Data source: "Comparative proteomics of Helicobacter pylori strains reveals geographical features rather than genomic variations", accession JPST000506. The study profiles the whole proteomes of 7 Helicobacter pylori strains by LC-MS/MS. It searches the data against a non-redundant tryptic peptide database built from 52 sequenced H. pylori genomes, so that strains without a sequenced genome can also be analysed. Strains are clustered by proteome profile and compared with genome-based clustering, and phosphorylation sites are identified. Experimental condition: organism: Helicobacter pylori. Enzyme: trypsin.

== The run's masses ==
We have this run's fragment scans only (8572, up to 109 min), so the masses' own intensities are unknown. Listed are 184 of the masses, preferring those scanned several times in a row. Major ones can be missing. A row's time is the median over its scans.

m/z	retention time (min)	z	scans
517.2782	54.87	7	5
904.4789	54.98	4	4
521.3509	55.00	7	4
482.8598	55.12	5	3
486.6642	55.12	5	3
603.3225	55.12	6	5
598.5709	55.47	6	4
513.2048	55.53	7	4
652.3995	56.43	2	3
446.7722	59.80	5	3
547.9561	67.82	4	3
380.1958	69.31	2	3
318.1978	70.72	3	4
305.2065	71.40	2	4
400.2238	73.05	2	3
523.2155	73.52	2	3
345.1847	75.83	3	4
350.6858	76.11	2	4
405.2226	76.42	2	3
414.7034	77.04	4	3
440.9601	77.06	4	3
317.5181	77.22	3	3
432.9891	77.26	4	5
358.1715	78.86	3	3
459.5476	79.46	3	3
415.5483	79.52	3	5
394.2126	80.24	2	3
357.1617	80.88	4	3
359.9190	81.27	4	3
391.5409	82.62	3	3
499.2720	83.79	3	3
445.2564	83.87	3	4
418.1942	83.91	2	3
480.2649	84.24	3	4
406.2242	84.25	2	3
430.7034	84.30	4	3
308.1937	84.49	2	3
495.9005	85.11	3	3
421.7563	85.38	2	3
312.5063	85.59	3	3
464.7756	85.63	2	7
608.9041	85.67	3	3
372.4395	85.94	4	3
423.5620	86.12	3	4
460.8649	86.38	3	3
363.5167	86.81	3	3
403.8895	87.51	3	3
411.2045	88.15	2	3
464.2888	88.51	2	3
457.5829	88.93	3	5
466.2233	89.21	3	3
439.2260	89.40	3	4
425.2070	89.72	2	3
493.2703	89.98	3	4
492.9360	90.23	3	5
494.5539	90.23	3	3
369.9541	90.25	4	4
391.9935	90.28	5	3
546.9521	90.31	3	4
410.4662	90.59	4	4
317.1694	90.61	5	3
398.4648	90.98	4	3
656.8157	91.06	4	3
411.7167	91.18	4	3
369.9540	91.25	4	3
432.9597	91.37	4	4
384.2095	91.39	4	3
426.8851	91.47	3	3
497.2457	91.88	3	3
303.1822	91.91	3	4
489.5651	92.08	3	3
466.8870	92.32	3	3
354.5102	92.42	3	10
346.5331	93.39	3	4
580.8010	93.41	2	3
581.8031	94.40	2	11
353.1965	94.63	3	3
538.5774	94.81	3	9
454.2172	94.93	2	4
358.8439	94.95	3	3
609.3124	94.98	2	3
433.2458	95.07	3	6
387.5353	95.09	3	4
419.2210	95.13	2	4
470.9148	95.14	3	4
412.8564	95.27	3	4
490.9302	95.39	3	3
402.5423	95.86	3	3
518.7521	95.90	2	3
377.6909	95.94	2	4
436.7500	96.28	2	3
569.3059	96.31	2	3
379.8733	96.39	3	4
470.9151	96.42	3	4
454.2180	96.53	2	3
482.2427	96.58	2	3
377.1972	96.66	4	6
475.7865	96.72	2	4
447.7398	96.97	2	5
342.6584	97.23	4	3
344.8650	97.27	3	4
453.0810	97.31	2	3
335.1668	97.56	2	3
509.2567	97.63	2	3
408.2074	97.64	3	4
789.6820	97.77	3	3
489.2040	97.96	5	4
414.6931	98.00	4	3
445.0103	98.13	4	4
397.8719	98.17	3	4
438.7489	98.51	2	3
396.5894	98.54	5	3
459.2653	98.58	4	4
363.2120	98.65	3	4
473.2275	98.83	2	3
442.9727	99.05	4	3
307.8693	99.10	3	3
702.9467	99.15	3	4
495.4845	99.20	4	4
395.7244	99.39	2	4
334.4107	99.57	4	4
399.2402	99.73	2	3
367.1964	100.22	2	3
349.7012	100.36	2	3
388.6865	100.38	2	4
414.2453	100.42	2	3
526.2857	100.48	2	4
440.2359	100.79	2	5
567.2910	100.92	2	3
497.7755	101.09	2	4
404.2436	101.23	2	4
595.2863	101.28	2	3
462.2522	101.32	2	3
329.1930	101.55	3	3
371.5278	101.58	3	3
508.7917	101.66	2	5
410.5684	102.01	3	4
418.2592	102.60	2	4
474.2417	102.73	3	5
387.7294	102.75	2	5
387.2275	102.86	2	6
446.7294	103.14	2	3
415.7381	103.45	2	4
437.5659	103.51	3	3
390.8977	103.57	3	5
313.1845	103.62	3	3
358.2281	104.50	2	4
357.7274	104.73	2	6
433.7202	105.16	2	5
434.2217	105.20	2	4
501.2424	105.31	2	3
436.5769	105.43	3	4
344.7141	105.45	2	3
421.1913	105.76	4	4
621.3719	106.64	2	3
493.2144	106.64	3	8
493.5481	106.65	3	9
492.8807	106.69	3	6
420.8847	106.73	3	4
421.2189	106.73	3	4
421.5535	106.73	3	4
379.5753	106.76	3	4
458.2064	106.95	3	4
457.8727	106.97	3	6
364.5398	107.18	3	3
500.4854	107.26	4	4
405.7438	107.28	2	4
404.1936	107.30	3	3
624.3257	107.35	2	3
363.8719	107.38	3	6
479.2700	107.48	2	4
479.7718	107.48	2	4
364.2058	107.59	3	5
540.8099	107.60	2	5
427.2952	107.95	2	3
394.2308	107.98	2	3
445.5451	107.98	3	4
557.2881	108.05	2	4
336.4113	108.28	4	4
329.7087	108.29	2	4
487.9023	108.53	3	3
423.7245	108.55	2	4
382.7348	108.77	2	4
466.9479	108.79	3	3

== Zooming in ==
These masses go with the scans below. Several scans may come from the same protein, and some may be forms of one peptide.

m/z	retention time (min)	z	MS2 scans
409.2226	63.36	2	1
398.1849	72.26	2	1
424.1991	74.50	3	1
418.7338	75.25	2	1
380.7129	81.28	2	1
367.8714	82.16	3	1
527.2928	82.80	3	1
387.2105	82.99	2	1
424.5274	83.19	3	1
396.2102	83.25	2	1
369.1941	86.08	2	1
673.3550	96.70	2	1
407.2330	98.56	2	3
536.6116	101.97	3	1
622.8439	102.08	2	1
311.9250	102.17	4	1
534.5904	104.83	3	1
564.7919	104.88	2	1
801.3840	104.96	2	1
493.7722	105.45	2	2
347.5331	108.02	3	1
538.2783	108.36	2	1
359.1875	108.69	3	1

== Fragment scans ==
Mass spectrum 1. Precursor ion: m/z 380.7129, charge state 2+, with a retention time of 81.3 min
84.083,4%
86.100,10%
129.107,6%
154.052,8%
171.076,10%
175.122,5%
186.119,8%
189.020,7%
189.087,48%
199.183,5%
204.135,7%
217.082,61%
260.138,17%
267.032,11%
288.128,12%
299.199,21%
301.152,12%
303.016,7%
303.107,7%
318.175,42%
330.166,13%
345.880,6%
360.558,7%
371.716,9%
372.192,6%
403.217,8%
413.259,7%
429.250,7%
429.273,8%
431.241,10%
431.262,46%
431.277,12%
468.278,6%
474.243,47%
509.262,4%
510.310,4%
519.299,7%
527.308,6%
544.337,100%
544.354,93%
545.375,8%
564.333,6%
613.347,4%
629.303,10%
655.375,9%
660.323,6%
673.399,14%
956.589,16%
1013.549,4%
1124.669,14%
Peak annotations: y2 (204.135), y3 (318.175), y4 (431.262), y5 (544.337), y6 (673.399), b2 (217.082), b3 (330.166), y3-NH3 (301.152), y6-H2O (655.375), a2 (189.087), precursor-H2O^2 (371.716)
Putative IDs: {"SEIINGK": "secure, 98%"}
Source protein: DUF953 domain-containing protein (C2R72_00835, A0A2T6Q139)

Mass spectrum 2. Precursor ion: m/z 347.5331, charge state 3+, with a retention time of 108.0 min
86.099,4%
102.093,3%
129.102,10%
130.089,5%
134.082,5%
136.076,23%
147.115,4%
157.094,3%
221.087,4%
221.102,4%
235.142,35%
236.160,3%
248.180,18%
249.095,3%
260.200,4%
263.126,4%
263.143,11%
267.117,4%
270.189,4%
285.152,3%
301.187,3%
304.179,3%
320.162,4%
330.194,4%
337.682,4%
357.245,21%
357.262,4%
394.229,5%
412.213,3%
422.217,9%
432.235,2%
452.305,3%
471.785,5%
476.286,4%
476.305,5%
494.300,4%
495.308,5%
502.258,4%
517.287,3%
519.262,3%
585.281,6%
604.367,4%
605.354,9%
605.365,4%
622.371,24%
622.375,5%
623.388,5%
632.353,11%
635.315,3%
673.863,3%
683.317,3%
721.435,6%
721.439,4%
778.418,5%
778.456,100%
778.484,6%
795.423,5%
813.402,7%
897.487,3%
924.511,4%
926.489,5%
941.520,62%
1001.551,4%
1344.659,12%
Peak annotations: y1 (147.115), y2 (260.200), y3 (357.245), y4 (494.300), y5 (622.371), y6 (721.435), y7 (778.456), y8 (941.520), b2 (263.143), b3 (320.162), y1-H2O (129.102), y8-NH3 (924.511), a2 (235.142), internal GVQH (422.217), Imm-L/I (86.099), Imm-Y (136.076)
Putative IDs: {"VYGVQHPIK": "secure, 99%"}
Source protein: Ribonucleoside-diphosphate reductase subunit beta (nrdB, P55983)

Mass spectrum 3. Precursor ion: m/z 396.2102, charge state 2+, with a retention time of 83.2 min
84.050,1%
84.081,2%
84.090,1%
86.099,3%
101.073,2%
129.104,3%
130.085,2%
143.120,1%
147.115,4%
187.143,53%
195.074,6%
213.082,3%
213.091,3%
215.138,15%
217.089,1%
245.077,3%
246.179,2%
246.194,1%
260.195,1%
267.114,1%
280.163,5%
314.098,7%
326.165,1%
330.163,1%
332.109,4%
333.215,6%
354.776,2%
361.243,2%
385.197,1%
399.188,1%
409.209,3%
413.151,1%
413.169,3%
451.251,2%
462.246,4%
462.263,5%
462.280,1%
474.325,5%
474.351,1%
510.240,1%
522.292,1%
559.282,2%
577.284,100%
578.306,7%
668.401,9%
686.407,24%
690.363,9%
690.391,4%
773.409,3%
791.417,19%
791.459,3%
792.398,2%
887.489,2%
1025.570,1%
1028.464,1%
Peak annotations: y1 (147.115), y2 (246.179), y3 (333.215), y4 (462.263), y5 (577.284), y6 (690.363), b2 (215.138), b3 (330.163), y1-H2O (129.104), y1-NH3 (130.085), y5-H2O (559.282), a2 (187.143), precursor (791.417), internal DE (245.077), internal DES-H2O (314.098), internal DES (332.109), Imm-K-NH3 (84.081), Imm-L/I (86.099)
Putative IDs: {"TIDESVK": "secure, 99%"}
Source protein: Ribosome-recycling factor (frr, A0A7K1P0L6)

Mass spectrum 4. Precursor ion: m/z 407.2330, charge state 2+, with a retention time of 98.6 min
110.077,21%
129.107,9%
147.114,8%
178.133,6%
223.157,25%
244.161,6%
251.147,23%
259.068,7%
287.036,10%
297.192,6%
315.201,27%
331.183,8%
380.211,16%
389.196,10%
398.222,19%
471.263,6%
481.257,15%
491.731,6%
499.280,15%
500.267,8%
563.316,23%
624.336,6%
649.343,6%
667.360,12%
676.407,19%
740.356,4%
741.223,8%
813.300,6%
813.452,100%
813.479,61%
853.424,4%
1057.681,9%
Peak annotations: y1 (147.114), y3 (315.201), y5 (563.316), y6 (676.407), b2 (251.147), b3 (398.222), b6 (667.360), y3-H2O (297.192), b3-H2O (380.211), b4-H2O (481.257), b6-H2O (649.343), a2 (223.157)
Putative IDs: {"HLFTPAK": "secure, 98%"}
Source protein: Queuine tRNA-ribosyltransferase (tgt, O08314)

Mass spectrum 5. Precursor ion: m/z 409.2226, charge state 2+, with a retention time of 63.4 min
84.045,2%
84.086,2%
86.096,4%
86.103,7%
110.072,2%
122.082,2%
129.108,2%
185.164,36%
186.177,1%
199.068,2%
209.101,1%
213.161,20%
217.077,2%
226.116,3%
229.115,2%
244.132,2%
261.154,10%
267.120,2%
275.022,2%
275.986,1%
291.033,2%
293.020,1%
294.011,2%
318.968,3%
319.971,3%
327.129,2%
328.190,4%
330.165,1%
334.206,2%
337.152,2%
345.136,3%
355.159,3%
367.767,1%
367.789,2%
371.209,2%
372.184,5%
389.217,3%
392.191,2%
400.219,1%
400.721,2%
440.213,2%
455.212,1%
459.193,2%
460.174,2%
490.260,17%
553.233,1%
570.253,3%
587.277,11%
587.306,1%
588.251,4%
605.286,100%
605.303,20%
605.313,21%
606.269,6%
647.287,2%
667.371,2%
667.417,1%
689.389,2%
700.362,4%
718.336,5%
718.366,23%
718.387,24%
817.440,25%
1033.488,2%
Peak annotations: y2 (261.154), y3 (389.217), y4 (490.260), y5 (605.286), y6 (718.366), b2 (213.161), b3 (328.190), y2-NH3 (244.132), y3-NH3 (372.184), y5-H2O (587.277), y5-NH3 (588.251), y6-H2O (700.362), a2 (185.164), precursor-H2O^2 (400.219), precursor (817.440), internal LD (229.115), internal DTQ-H2O (327.129), internal LDT (330.165), internal DTQ (345.136), Imm-Q-NH3 (84.045), Imm-L/I (86.096)
Putative IDs: {"VLDTQNK": "secure, 99%"}
Source protein: Nickel-dependent hydrogenase large subunit (HG562_03740, A0AAE7P6V7)

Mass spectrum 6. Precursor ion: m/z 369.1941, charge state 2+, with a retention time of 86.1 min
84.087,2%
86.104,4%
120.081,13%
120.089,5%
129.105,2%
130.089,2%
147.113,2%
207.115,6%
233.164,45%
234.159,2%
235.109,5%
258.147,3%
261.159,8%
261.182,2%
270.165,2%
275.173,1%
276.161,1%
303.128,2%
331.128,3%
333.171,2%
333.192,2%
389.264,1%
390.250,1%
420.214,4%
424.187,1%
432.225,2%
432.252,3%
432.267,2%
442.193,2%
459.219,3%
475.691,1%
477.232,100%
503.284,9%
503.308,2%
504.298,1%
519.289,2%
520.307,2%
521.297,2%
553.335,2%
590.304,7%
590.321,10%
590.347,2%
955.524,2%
Peak annotations: y1 (147.113), y2 (276.161), y3 (333.171), y4 (420.214), y5 (477.232), y6 (590.321), b2 (261.159), y2-H2O (258.147), y5-H2O (459.219), a2 (233.164), internal GSGE (331.128), Imm-F (120.081)
Putative IDs: {"FIGSGEK": "secure, 99%"}
Source protein: Signal recognition particle protein (ffh, P56005)

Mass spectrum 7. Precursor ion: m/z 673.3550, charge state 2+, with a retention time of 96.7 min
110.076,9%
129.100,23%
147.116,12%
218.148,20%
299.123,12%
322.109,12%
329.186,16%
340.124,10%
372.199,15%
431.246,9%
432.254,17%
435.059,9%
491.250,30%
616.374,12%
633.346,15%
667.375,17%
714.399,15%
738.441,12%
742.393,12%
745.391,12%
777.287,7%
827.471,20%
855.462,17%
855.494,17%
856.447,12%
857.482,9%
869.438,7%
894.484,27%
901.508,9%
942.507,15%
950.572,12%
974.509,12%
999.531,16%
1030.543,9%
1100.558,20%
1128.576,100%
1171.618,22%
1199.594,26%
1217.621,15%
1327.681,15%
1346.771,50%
Peak annotations: y2 (218.148), y5 (491.250), y10 (974.509), b3 (372.199), b7 (742.393), b8 (855.462), b9 (942.507), b10 (999.531), b11 (1128.576), b12 (1199.594), y3-H2O (329.186), a8 (827.471), a12 (1171.618)
Putative IDs: {"TNRPSSVISGEAK": "secure, 99%"}
Source protein: Acetyl-coenzyme A carboxylase carboxyl transferase subunit beta (accD, A0ABD6QZ37)

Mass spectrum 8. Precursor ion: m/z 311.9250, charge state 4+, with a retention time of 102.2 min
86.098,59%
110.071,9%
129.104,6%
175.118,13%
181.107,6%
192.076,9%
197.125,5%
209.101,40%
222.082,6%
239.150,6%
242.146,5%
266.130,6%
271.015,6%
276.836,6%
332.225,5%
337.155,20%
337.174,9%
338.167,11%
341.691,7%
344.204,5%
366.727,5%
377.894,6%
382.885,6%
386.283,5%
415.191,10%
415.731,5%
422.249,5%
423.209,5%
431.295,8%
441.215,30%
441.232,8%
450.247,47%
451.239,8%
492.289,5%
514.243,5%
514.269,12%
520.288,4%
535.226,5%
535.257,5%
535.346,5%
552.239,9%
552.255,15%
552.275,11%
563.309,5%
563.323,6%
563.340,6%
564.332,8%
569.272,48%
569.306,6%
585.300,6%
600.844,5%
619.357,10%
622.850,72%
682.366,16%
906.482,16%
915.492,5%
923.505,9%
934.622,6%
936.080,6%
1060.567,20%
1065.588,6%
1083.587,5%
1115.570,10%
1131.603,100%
Peak annotations: y1 (175.118), y3 (441.215), y4 (569.272), y5 (682.366), y5^2 (341.691), y7 (923.505), y8 (1060.567), y9 (1131.603), b4 (450.247), b5 (563.323), y3-H2O (423.209), y4-NH3 (552.255), y7-NH3 (906.482), b8-H2O (915.492), a4 (422.249), precursor^2 (622.850), internal HQLL (492.289), Imm-L/I (86.098), Imm-H (110.071)
Putative IDs: {"IAHQLLQEHR": "secure, 99%"}
Source protein: Dephospho-CoA kinase (coaE, O25502)

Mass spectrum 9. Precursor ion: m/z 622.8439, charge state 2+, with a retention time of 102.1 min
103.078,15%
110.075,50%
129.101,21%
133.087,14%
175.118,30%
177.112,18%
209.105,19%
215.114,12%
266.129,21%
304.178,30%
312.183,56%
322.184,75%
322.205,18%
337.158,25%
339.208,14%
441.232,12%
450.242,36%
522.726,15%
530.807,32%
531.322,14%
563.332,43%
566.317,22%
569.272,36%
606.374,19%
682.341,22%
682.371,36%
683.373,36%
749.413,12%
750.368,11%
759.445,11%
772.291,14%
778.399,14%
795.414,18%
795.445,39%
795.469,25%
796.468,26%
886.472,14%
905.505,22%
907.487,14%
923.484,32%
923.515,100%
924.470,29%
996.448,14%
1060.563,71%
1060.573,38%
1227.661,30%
Same neutral mass as scan 8, at another charge and at about the same time. Shared peaks include scan 8's b4, b5, y1, y4, y5, y7 and y8.
Peak annotations: y1 (175.118), y2 (312.183), y4 (569.272), y5 (682.371), y6 (795.445), y7 (923.515), y8 (1060.563), b3 (322.184), b4 (450.242), b5 (563.332), y7-H2O (905.505), b3-H2O (304.178), internal AH (209.105), internal AHQ (337.158)
Putative IDs: {"IAHQLLQEHR": "secure, 99%"}
Source protein: Dephospho-CoA kinase (coaE, O25502)

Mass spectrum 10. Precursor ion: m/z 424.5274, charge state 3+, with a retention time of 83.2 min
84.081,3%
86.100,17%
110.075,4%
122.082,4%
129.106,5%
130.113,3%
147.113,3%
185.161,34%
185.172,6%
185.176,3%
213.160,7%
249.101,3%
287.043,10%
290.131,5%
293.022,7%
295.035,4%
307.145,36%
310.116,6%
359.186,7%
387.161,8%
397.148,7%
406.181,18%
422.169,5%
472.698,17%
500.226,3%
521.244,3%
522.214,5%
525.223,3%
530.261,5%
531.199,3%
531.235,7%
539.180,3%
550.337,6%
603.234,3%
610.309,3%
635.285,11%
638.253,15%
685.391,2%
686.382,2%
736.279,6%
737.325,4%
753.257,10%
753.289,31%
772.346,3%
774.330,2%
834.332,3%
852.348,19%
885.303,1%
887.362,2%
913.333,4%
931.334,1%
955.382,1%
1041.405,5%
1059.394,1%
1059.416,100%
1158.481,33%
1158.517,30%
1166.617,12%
Peak annotations: y1 (147.113), y2 (307.145), y3 (422.169), y4 (521.244), y5 (635.285), y6 (772.346), y7 (887.362), y8^2 (472.698), y9 (1059.416), y10 (1158.481), b2 (213.160), b5 (500.226), y9-H2O (1041.405), a2 (185.161), internal GDH (310.116), Imm-K-NH3 (84.081)
Putative IDs: {"LVN[Deamidated]GDHNVDC[Carbamidomethyl]K": "secure, 99%"}
Source protein: a variant or close relative of PhnA (phnA, O50577)

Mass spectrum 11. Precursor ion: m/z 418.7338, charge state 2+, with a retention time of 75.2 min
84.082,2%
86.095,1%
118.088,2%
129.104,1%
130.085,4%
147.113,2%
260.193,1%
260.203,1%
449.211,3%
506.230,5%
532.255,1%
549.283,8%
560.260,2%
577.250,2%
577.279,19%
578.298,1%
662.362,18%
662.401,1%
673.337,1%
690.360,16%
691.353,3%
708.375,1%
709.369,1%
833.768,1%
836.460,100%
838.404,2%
Peak annotations: y1 (147.113), y2 (260.193), b3 (449.211), b4 (506.230), b5 (577.279), b6 (690.360), y1-NH3 (130.085), y6-H2O (662.362), b6-NH3 (673.337), precursor (836.460), Imm-L/I (86.095)
Putative IDs: {"RYEGALK": "probable, 95%"}
Source protein: Protein VdlD (vdlD, P0A0Q7)

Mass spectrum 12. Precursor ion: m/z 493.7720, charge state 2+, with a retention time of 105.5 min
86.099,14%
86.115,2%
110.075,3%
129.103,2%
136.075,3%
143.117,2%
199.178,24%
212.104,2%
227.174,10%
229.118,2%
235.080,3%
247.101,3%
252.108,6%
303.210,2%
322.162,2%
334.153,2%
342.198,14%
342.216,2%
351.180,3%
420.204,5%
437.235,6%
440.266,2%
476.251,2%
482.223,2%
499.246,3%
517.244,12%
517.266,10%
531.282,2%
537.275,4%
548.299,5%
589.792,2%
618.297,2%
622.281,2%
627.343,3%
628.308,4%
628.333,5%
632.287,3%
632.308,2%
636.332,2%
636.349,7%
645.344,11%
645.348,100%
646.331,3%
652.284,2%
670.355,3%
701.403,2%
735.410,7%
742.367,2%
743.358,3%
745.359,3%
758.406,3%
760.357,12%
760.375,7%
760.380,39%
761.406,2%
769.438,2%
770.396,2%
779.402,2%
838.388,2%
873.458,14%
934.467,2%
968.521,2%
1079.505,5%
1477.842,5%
Peak annotations: y2 (303.210), y4 (548.299), y5 (645.348), y6 (760.375), y7 (873.458), y7^2 (437.235), b2 (227.174), b3 (342.198), y1-H2O (129.103), y5-NH3 (628.333), y6-H2O (742.367), y6-NH3 (743.358), a2 (199.178), internal PN (212.104), internal LD (229.118), internal PNMR (499.246), Imm-L/I (86.099)
Putative IDs: {"ILDPNMRK": "probable, 90%"}
Source protein: Large ribosomal subunit assembly factor BipA (bipA, O25225)

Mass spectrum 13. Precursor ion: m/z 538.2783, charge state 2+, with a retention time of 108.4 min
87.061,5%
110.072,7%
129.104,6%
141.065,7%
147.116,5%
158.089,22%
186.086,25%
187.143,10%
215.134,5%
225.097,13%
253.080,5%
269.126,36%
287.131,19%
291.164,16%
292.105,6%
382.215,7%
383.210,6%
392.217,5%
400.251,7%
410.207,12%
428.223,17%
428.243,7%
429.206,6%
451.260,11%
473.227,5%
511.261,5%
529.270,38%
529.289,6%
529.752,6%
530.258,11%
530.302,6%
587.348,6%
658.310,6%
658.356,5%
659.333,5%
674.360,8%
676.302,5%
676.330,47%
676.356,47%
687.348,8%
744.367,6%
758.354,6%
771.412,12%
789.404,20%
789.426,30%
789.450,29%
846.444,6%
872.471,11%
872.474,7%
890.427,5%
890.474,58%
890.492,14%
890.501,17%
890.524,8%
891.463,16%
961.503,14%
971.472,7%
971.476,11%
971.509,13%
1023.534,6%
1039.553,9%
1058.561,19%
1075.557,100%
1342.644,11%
Peak annotations: y1 (147.116), y3 (291.164), y4 (428.223), y5 (529.270), y6 (676.330), y7 (789.426), y8 (890.474), y9 (961.503), b2 (186.086), b3 (287.131), y4-H2O (410.207), y5-H2O (511.261), y7-H2O (771.412), y8-H2O (872.471), b3-H2O (269.126), b4-H2O (382.215), b5-NH3 (530.258), a2 (158.089), internal HS (225.097), Imm-H (110.072)
Putative IDs: {"NATLFTHSGK": "secure, 99%"}
Source protein: Queuine tRNA-ribosyltransferase (tgt, O08314)

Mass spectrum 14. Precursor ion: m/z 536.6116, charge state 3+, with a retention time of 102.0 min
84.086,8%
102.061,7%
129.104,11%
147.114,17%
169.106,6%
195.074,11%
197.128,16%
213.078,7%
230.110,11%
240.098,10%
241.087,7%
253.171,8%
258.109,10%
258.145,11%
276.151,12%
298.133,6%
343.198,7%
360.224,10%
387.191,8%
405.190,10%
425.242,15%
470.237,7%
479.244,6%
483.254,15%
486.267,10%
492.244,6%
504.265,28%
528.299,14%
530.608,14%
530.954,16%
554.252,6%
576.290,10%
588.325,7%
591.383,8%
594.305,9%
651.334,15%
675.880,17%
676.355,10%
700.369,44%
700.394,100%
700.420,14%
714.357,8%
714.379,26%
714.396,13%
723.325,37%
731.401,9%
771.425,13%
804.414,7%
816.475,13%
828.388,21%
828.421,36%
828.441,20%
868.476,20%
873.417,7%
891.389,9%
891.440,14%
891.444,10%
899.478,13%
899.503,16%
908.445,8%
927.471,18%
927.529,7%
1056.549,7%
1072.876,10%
Peak annotations: y1 (147.114), y2 (276.151), y4 (504.265), y6 (700.394), y7 (771.425), y8 (868.476), y12^2 (675.880), b2 (258.109), b4 (483.254), b8 (908.445), y2-H2O (258.145), y3-H2O (387.191), b2-H2O (240.098), b2-NH3 (241.087), b6-NH3 (723.325), a2 (230.110), precursor-H2O^3 (530.608), precursor^2 (804.414), internal PVVE (425.242)
Putative IDs: {"QEPKQEPAPVVEEK": "secure, 99%"}
Source protein: a variant or close relative of Outer membrane protein Omp18 (HK440_06255, A0A2T6R3Y4)

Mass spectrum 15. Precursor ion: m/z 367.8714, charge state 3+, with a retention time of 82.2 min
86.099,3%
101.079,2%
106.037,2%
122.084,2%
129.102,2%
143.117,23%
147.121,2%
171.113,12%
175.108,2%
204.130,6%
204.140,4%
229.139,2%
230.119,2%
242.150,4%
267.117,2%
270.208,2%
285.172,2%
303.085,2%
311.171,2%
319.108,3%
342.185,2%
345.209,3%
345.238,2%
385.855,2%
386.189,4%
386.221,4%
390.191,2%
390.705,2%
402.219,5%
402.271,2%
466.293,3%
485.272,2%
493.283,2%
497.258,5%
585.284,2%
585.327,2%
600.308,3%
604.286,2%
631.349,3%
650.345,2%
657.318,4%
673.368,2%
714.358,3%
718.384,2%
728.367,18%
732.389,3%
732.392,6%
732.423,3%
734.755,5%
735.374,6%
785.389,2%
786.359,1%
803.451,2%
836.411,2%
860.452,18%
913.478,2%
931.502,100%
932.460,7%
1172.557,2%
Peak annotations: y6 (631.349), y7 (732.392), y8 (803.451), y8^2 (402.219), y9 (860.452), y10 (931.502), y10^3 (311.171), b2 (171.113), b3 (242.150), y1-H2O (129.102), y10-H2O (913.478), a2 (143.117), Imm-L/I (86.099)
Putative IDs: {"GIAGATVRGDGK": "probable, 90%"}
Source protein: histidine kinase (AA973_04705, A0A1A9H9R9)

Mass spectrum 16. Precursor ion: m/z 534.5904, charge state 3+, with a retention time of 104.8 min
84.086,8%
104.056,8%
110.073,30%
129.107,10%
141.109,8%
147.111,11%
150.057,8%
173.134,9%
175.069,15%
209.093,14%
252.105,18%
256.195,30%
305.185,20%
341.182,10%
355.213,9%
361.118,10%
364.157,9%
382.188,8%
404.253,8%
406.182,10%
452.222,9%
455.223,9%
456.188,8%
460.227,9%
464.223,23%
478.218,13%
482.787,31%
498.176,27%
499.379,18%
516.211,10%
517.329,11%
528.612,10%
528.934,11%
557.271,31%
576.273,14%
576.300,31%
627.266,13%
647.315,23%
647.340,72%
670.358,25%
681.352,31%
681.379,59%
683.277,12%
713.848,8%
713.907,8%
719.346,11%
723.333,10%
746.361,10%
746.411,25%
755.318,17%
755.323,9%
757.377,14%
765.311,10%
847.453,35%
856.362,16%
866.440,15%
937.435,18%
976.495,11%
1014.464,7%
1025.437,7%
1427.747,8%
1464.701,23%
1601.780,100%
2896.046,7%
Peak annotations: y1 (147.111), y3 (305.185), y4 (404.253), y6 (576.300), y7 (647.340), y8 (746.411), y9 (847.453), y10 (976.495), y14 (1464.701), b2 (252.105), b4 (498.176), b6 (755.318), b7 (856.362), b8^2 (478.218), b8-H2O (937.435), internal NMD (361.118), Imm-H (110.073)
Putative IDs: {"HNMDKETVAGDVSAK": "secure, 99%"}
Source protein: a variant or close relative of Outer membrane protein Omp18 (HK440_06255, A0A2T6R3Y4)

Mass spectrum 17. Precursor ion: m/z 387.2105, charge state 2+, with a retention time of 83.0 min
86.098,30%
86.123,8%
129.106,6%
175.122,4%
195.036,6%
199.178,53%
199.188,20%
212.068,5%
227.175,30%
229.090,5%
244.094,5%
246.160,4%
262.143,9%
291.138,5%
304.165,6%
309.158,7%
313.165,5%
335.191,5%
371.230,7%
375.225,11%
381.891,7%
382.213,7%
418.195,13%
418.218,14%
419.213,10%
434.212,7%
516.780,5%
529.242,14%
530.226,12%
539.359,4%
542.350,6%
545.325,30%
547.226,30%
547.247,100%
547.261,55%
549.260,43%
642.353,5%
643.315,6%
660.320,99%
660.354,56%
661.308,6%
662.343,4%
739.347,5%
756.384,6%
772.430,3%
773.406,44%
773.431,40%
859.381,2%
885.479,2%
Peak annotations: nothing assigned
Putative IDs: no reliable match

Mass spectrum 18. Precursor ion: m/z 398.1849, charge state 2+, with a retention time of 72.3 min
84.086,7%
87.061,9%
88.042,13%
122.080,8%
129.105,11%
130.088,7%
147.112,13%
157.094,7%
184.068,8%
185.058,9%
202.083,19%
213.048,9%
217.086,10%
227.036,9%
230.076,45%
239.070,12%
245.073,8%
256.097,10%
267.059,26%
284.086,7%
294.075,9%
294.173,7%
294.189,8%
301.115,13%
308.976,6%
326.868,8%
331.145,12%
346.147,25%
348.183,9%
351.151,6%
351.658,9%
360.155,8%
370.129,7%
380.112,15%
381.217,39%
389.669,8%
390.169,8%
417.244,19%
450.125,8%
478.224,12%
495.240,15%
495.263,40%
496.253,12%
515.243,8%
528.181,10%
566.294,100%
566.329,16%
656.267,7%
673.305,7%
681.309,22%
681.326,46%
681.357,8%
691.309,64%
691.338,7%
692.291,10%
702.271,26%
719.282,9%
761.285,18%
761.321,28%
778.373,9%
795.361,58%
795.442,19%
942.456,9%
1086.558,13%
Peak annotations: y1 (147.112), y3 (381.217), y4 (495.263), y5 (566.294), y6 (681.326), b2 (230.076), b3 (301.115), y1-NH3 (130.088), y4-NH3 (478.224), b2-NH3 (213.048), b3-NH3 (284.086), a2 (202.083), precursor-NH3^2 (389.669), precursor (795.361)
Putative IDs: {"NDANSFK": "secure, 98%"}
Source protein: a variant or close relative of Sodium:calcium antiporter (AM496_07515, A0ABD4B3S0)

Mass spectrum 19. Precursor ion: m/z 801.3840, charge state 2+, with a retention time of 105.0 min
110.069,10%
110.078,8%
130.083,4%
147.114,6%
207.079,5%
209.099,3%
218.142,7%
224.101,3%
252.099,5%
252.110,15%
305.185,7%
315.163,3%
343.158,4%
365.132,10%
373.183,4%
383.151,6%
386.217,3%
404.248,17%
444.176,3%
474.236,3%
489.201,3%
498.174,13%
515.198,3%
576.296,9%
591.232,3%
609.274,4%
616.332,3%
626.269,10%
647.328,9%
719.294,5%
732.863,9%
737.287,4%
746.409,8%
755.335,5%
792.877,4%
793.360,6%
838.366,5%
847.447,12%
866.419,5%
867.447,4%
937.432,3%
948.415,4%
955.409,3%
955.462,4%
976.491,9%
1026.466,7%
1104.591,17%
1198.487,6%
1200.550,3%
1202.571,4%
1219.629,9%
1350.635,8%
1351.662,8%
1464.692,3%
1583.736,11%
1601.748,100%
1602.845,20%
Same neutral mass as scan 16, in a different charge state and at about the same time. Shared peaks include that scan's y3, y4, y6, y7, y8, y9, y10 and y14.
Peak annotations: y1 (147.114), y3 (305.185), y4 (404.248), y6 (576.296), y7 (647.328), y8 (746.409), y9 (847.447), y10 (976.491), y11 (1104.591), y12 (1219.629), y13 (1350.635), y14 (1464.692), y14^2 (732.863), b2 (252.110), b3 (383.151), b4 (498.174), b5 (626.269), b9 (1026.466), y7-H2O^2 (315.163), y12-NH3 (1202.571), b3-H2O (365.132), b7-H2O (838.366), b8-H2O (937.432), precursor-NH3^2 (792.877), precursor (1601.748), internal VAGD (343.158), Imm-H (110.069)
Putative IDs: {"HNMDKETVAGDVSAK": "secure, 99%"}
Source protein: a variant or close relative of Outer membrane protein Omp18 (HK440_06255, A0A2T6R3Y4)

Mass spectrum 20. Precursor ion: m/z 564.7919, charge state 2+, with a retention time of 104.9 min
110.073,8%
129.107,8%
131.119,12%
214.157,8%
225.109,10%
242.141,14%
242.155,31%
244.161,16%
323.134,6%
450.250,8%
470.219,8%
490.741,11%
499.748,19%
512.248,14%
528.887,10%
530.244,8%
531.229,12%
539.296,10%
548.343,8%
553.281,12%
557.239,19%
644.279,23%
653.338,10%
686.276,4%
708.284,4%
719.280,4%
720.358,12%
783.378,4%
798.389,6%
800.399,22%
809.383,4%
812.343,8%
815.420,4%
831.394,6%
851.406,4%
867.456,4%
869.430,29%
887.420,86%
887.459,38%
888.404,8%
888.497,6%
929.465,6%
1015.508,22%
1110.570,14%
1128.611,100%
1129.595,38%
Peak annotations: y5 (539.296), y6 (653.338), y7 (800.399), y8 (887.420), y9 (1015.508), b7 (798.389), y4-H2O (450.250), y7-NH3 (783.378), y8-H2O (869.430), y9-NH3^2 (499.748), a2 (214.157), internal FNAH (470.219), Imm-H (110.073)
Putative IDs: {"LQSFNAHSPK": "secure, 99%"}
Source protein: a variant or close relative of Pyridoxal phosphate-dependent aminotransferase family protein (HG562_03905, A0AAE7P887)

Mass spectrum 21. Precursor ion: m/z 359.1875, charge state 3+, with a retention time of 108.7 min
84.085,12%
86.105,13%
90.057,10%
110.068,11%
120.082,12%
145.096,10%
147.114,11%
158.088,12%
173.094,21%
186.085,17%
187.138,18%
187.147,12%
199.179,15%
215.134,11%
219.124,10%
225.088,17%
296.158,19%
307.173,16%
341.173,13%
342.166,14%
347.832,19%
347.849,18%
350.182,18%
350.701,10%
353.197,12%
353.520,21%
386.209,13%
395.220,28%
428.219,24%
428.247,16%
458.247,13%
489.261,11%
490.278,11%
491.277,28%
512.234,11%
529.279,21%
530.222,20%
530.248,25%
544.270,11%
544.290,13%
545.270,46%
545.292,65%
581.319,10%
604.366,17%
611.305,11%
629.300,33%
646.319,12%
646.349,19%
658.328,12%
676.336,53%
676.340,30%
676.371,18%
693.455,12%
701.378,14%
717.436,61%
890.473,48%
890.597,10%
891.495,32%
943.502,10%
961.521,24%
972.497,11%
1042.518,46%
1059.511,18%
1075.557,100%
Same neutral mass as scan 13, in a different charge state and at about the same time. Shared peaks include that scan's b2, y1, y4, y5, y6, y8 and y9.
Peak annotations: y1 (147.114), y4 (428.219), y5 (529.279), y6 (676.340), y7^2 (395.220), y8 (890.473), y9 (961.521), b2 (186.085), y6-H2O (658.328), y7-H2O^2 (386.209), y9-H2O (943.502), precursor-NH3^3 (353.520), precursor (1075.557), Imm-F (120.082)
Putative IDs: {"NATLFTHSGK": "secure, 98%"}
Source protein: Queuine tRNA-ribosyltransferase (tgt, O08314)

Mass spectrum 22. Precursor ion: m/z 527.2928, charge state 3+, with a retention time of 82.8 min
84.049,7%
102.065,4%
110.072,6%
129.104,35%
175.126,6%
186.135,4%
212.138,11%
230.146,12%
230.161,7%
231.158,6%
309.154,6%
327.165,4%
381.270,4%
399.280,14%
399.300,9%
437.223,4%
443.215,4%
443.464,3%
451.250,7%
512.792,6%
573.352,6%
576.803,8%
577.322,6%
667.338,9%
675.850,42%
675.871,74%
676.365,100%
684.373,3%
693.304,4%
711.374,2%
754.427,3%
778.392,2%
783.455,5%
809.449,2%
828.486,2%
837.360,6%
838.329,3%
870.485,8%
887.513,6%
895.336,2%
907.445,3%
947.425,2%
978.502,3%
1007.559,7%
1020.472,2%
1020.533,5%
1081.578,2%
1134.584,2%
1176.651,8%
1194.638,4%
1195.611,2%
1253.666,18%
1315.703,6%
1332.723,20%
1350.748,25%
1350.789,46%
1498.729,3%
Peak annotations: y4 (573.352), y7 (887.513), y8^2 (512.792), y10 (1253.666), y11 (1350.748), y11^2 (675.871), b2 (230.146), y5-NH3 (684.373), y6-NH3 (783.455), y7-NH3 (870.485), y8-NH3 (1007.559), y11-H2O (1332.723), b2-H2O (212.138), Imm-H (110.072)
Putative IDs: {"TKPTQHSVQELRR": "probable, 90%"}
Source protein: CTP synthase (pyrG, Q9ZM99)

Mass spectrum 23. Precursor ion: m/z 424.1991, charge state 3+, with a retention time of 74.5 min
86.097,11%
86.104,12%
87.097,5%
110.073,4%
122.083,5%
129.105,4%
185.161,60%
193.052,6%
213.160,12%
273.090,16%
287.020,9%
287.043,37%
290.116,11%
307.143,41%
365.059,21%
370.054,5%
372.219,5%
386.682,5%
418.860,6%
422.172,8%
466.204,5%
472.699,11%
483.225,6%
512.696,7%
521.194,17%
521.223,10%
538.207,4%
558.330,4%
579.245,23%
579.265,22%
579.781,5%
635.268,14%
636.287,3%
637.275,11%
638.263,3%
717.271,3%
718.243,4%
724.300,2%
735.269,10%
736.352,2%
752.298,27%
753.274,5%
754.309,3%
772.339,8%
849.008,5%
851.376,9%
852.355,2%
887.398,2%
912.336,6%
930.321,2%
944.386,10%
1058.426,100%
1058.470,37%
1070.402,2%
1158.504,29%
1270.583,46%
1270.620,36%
Relative to scan 10, the neutral mass is about 0.98 Da lighter. The peaks in common include that scan's b2, y2, y3, y6 and y8^2. Moved by the same mass: that scan's y9 to 1058.426.
Peak annotations: y2 (307.143), y3 (422.172), y6 (772.339), y8 (944.386), y8^2 (472.699), y9 (1058.426), y10^2 (579.245), b2 (213.160), y2-NH3 (290.116), a2 (185.161), precursor (1270.583), internal DHNV (466.204), Imm-L/I (86.097), Imm-H (110.073)
Putative IDs: {"LVNGDHNVDC[Carbamidomethyl]K": "secure, 99%"}
Source protein: a variant or close relative of PhnA (phnA, O50577)

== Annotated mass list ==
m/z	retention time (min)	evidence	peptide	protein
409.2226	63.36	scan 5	VLDTQNK	Nickel-dependent hydrogenase large subunit (A0AAE7P6V7)
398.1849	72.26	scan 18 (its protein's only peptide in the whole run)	NDANSFK	a variant or close relative of Sodium:calcium antiporter (A0ABD4B3S0) (rests on one peptide)
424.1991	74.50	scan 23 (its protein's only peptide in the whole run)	LVNGDHNVDC[Carbamidomethyl]K	a variant or close relative of phnA (rests on one peptide)
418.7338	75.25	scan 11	RYEGALK	vdlD
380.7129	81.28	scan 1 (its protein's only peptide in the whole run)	SEIINGK	DUF953 domain-containing protein (A0A2T6Q139) (rests on one peptide)
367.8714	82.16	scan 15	GIAGATVRGDGK	histidine kinase (A0A1A9H9R9)
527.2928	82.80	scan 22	TKPTQHSVQELRR	pyrG
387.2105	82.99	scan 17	unknown	-
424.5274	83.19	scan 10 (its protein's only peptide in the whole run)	LVN[Deamidated]GDHNVDC[Carbamidomethyl]K	a variant or close relative of phnA (rests on one peptide)
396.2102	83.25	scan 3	TIDESVK	frr
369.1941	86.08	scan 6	FIGSGEK	ffh
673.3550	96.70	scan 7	TNRPSSVISGEAK	accD
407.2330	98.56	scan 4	HLFTPAK	tgt
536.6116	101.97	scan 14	QEPKQEPAPVVEEK	a variant or close relative of Outer membrane protein Omp18 (A0A2T6R3Y4)
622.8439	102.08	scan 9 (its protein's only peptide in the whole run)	IAHQLLQEHR	coaE (rests on one peptide)
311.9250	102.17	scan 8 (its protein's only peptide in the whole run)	IAHQLLQEHR	coaE (rests on one peptide)
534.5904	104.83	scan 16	HNMDKETVAGDVSAK	a variant or close relative of Outer membrane protein Omp18 (A0A2T6R3Y4)
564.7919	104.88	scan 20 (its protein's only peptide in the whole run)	LQSFNAHSPK	a variant or close relative of Pyridoxal phosphate-dependent aminotransferase family protein (A0AAE7P887) (rests on one peptide)
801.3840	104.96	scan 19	HNMDKETVAGDVSAK	a variant or close relative of Outer membrane protein Omp18 (A0A2T6R3Y4)
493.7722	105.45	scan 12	ILDPNMRK	bipA
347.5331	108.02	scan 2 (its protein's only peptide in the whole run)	VYGVQHPIK	nrdB (rests on one peptide)
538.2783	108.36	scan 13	NATLFTHSGK	tgt
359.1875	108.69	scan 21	NATLFTHSGK	tgt

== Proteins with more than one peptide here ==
- Scans 4, 13 and 21: 2 peptides of Queuine tRNA-ribosyltransferase (tgt, O08314). These scans cover residues 121-127 and 275-284 of its 371 residues.
- Scans 14, 16 and 19: 2 peptides of Outer membrane protein Omp18 (HK440_06255, A0A2T6R3Y4) or of its close relatives.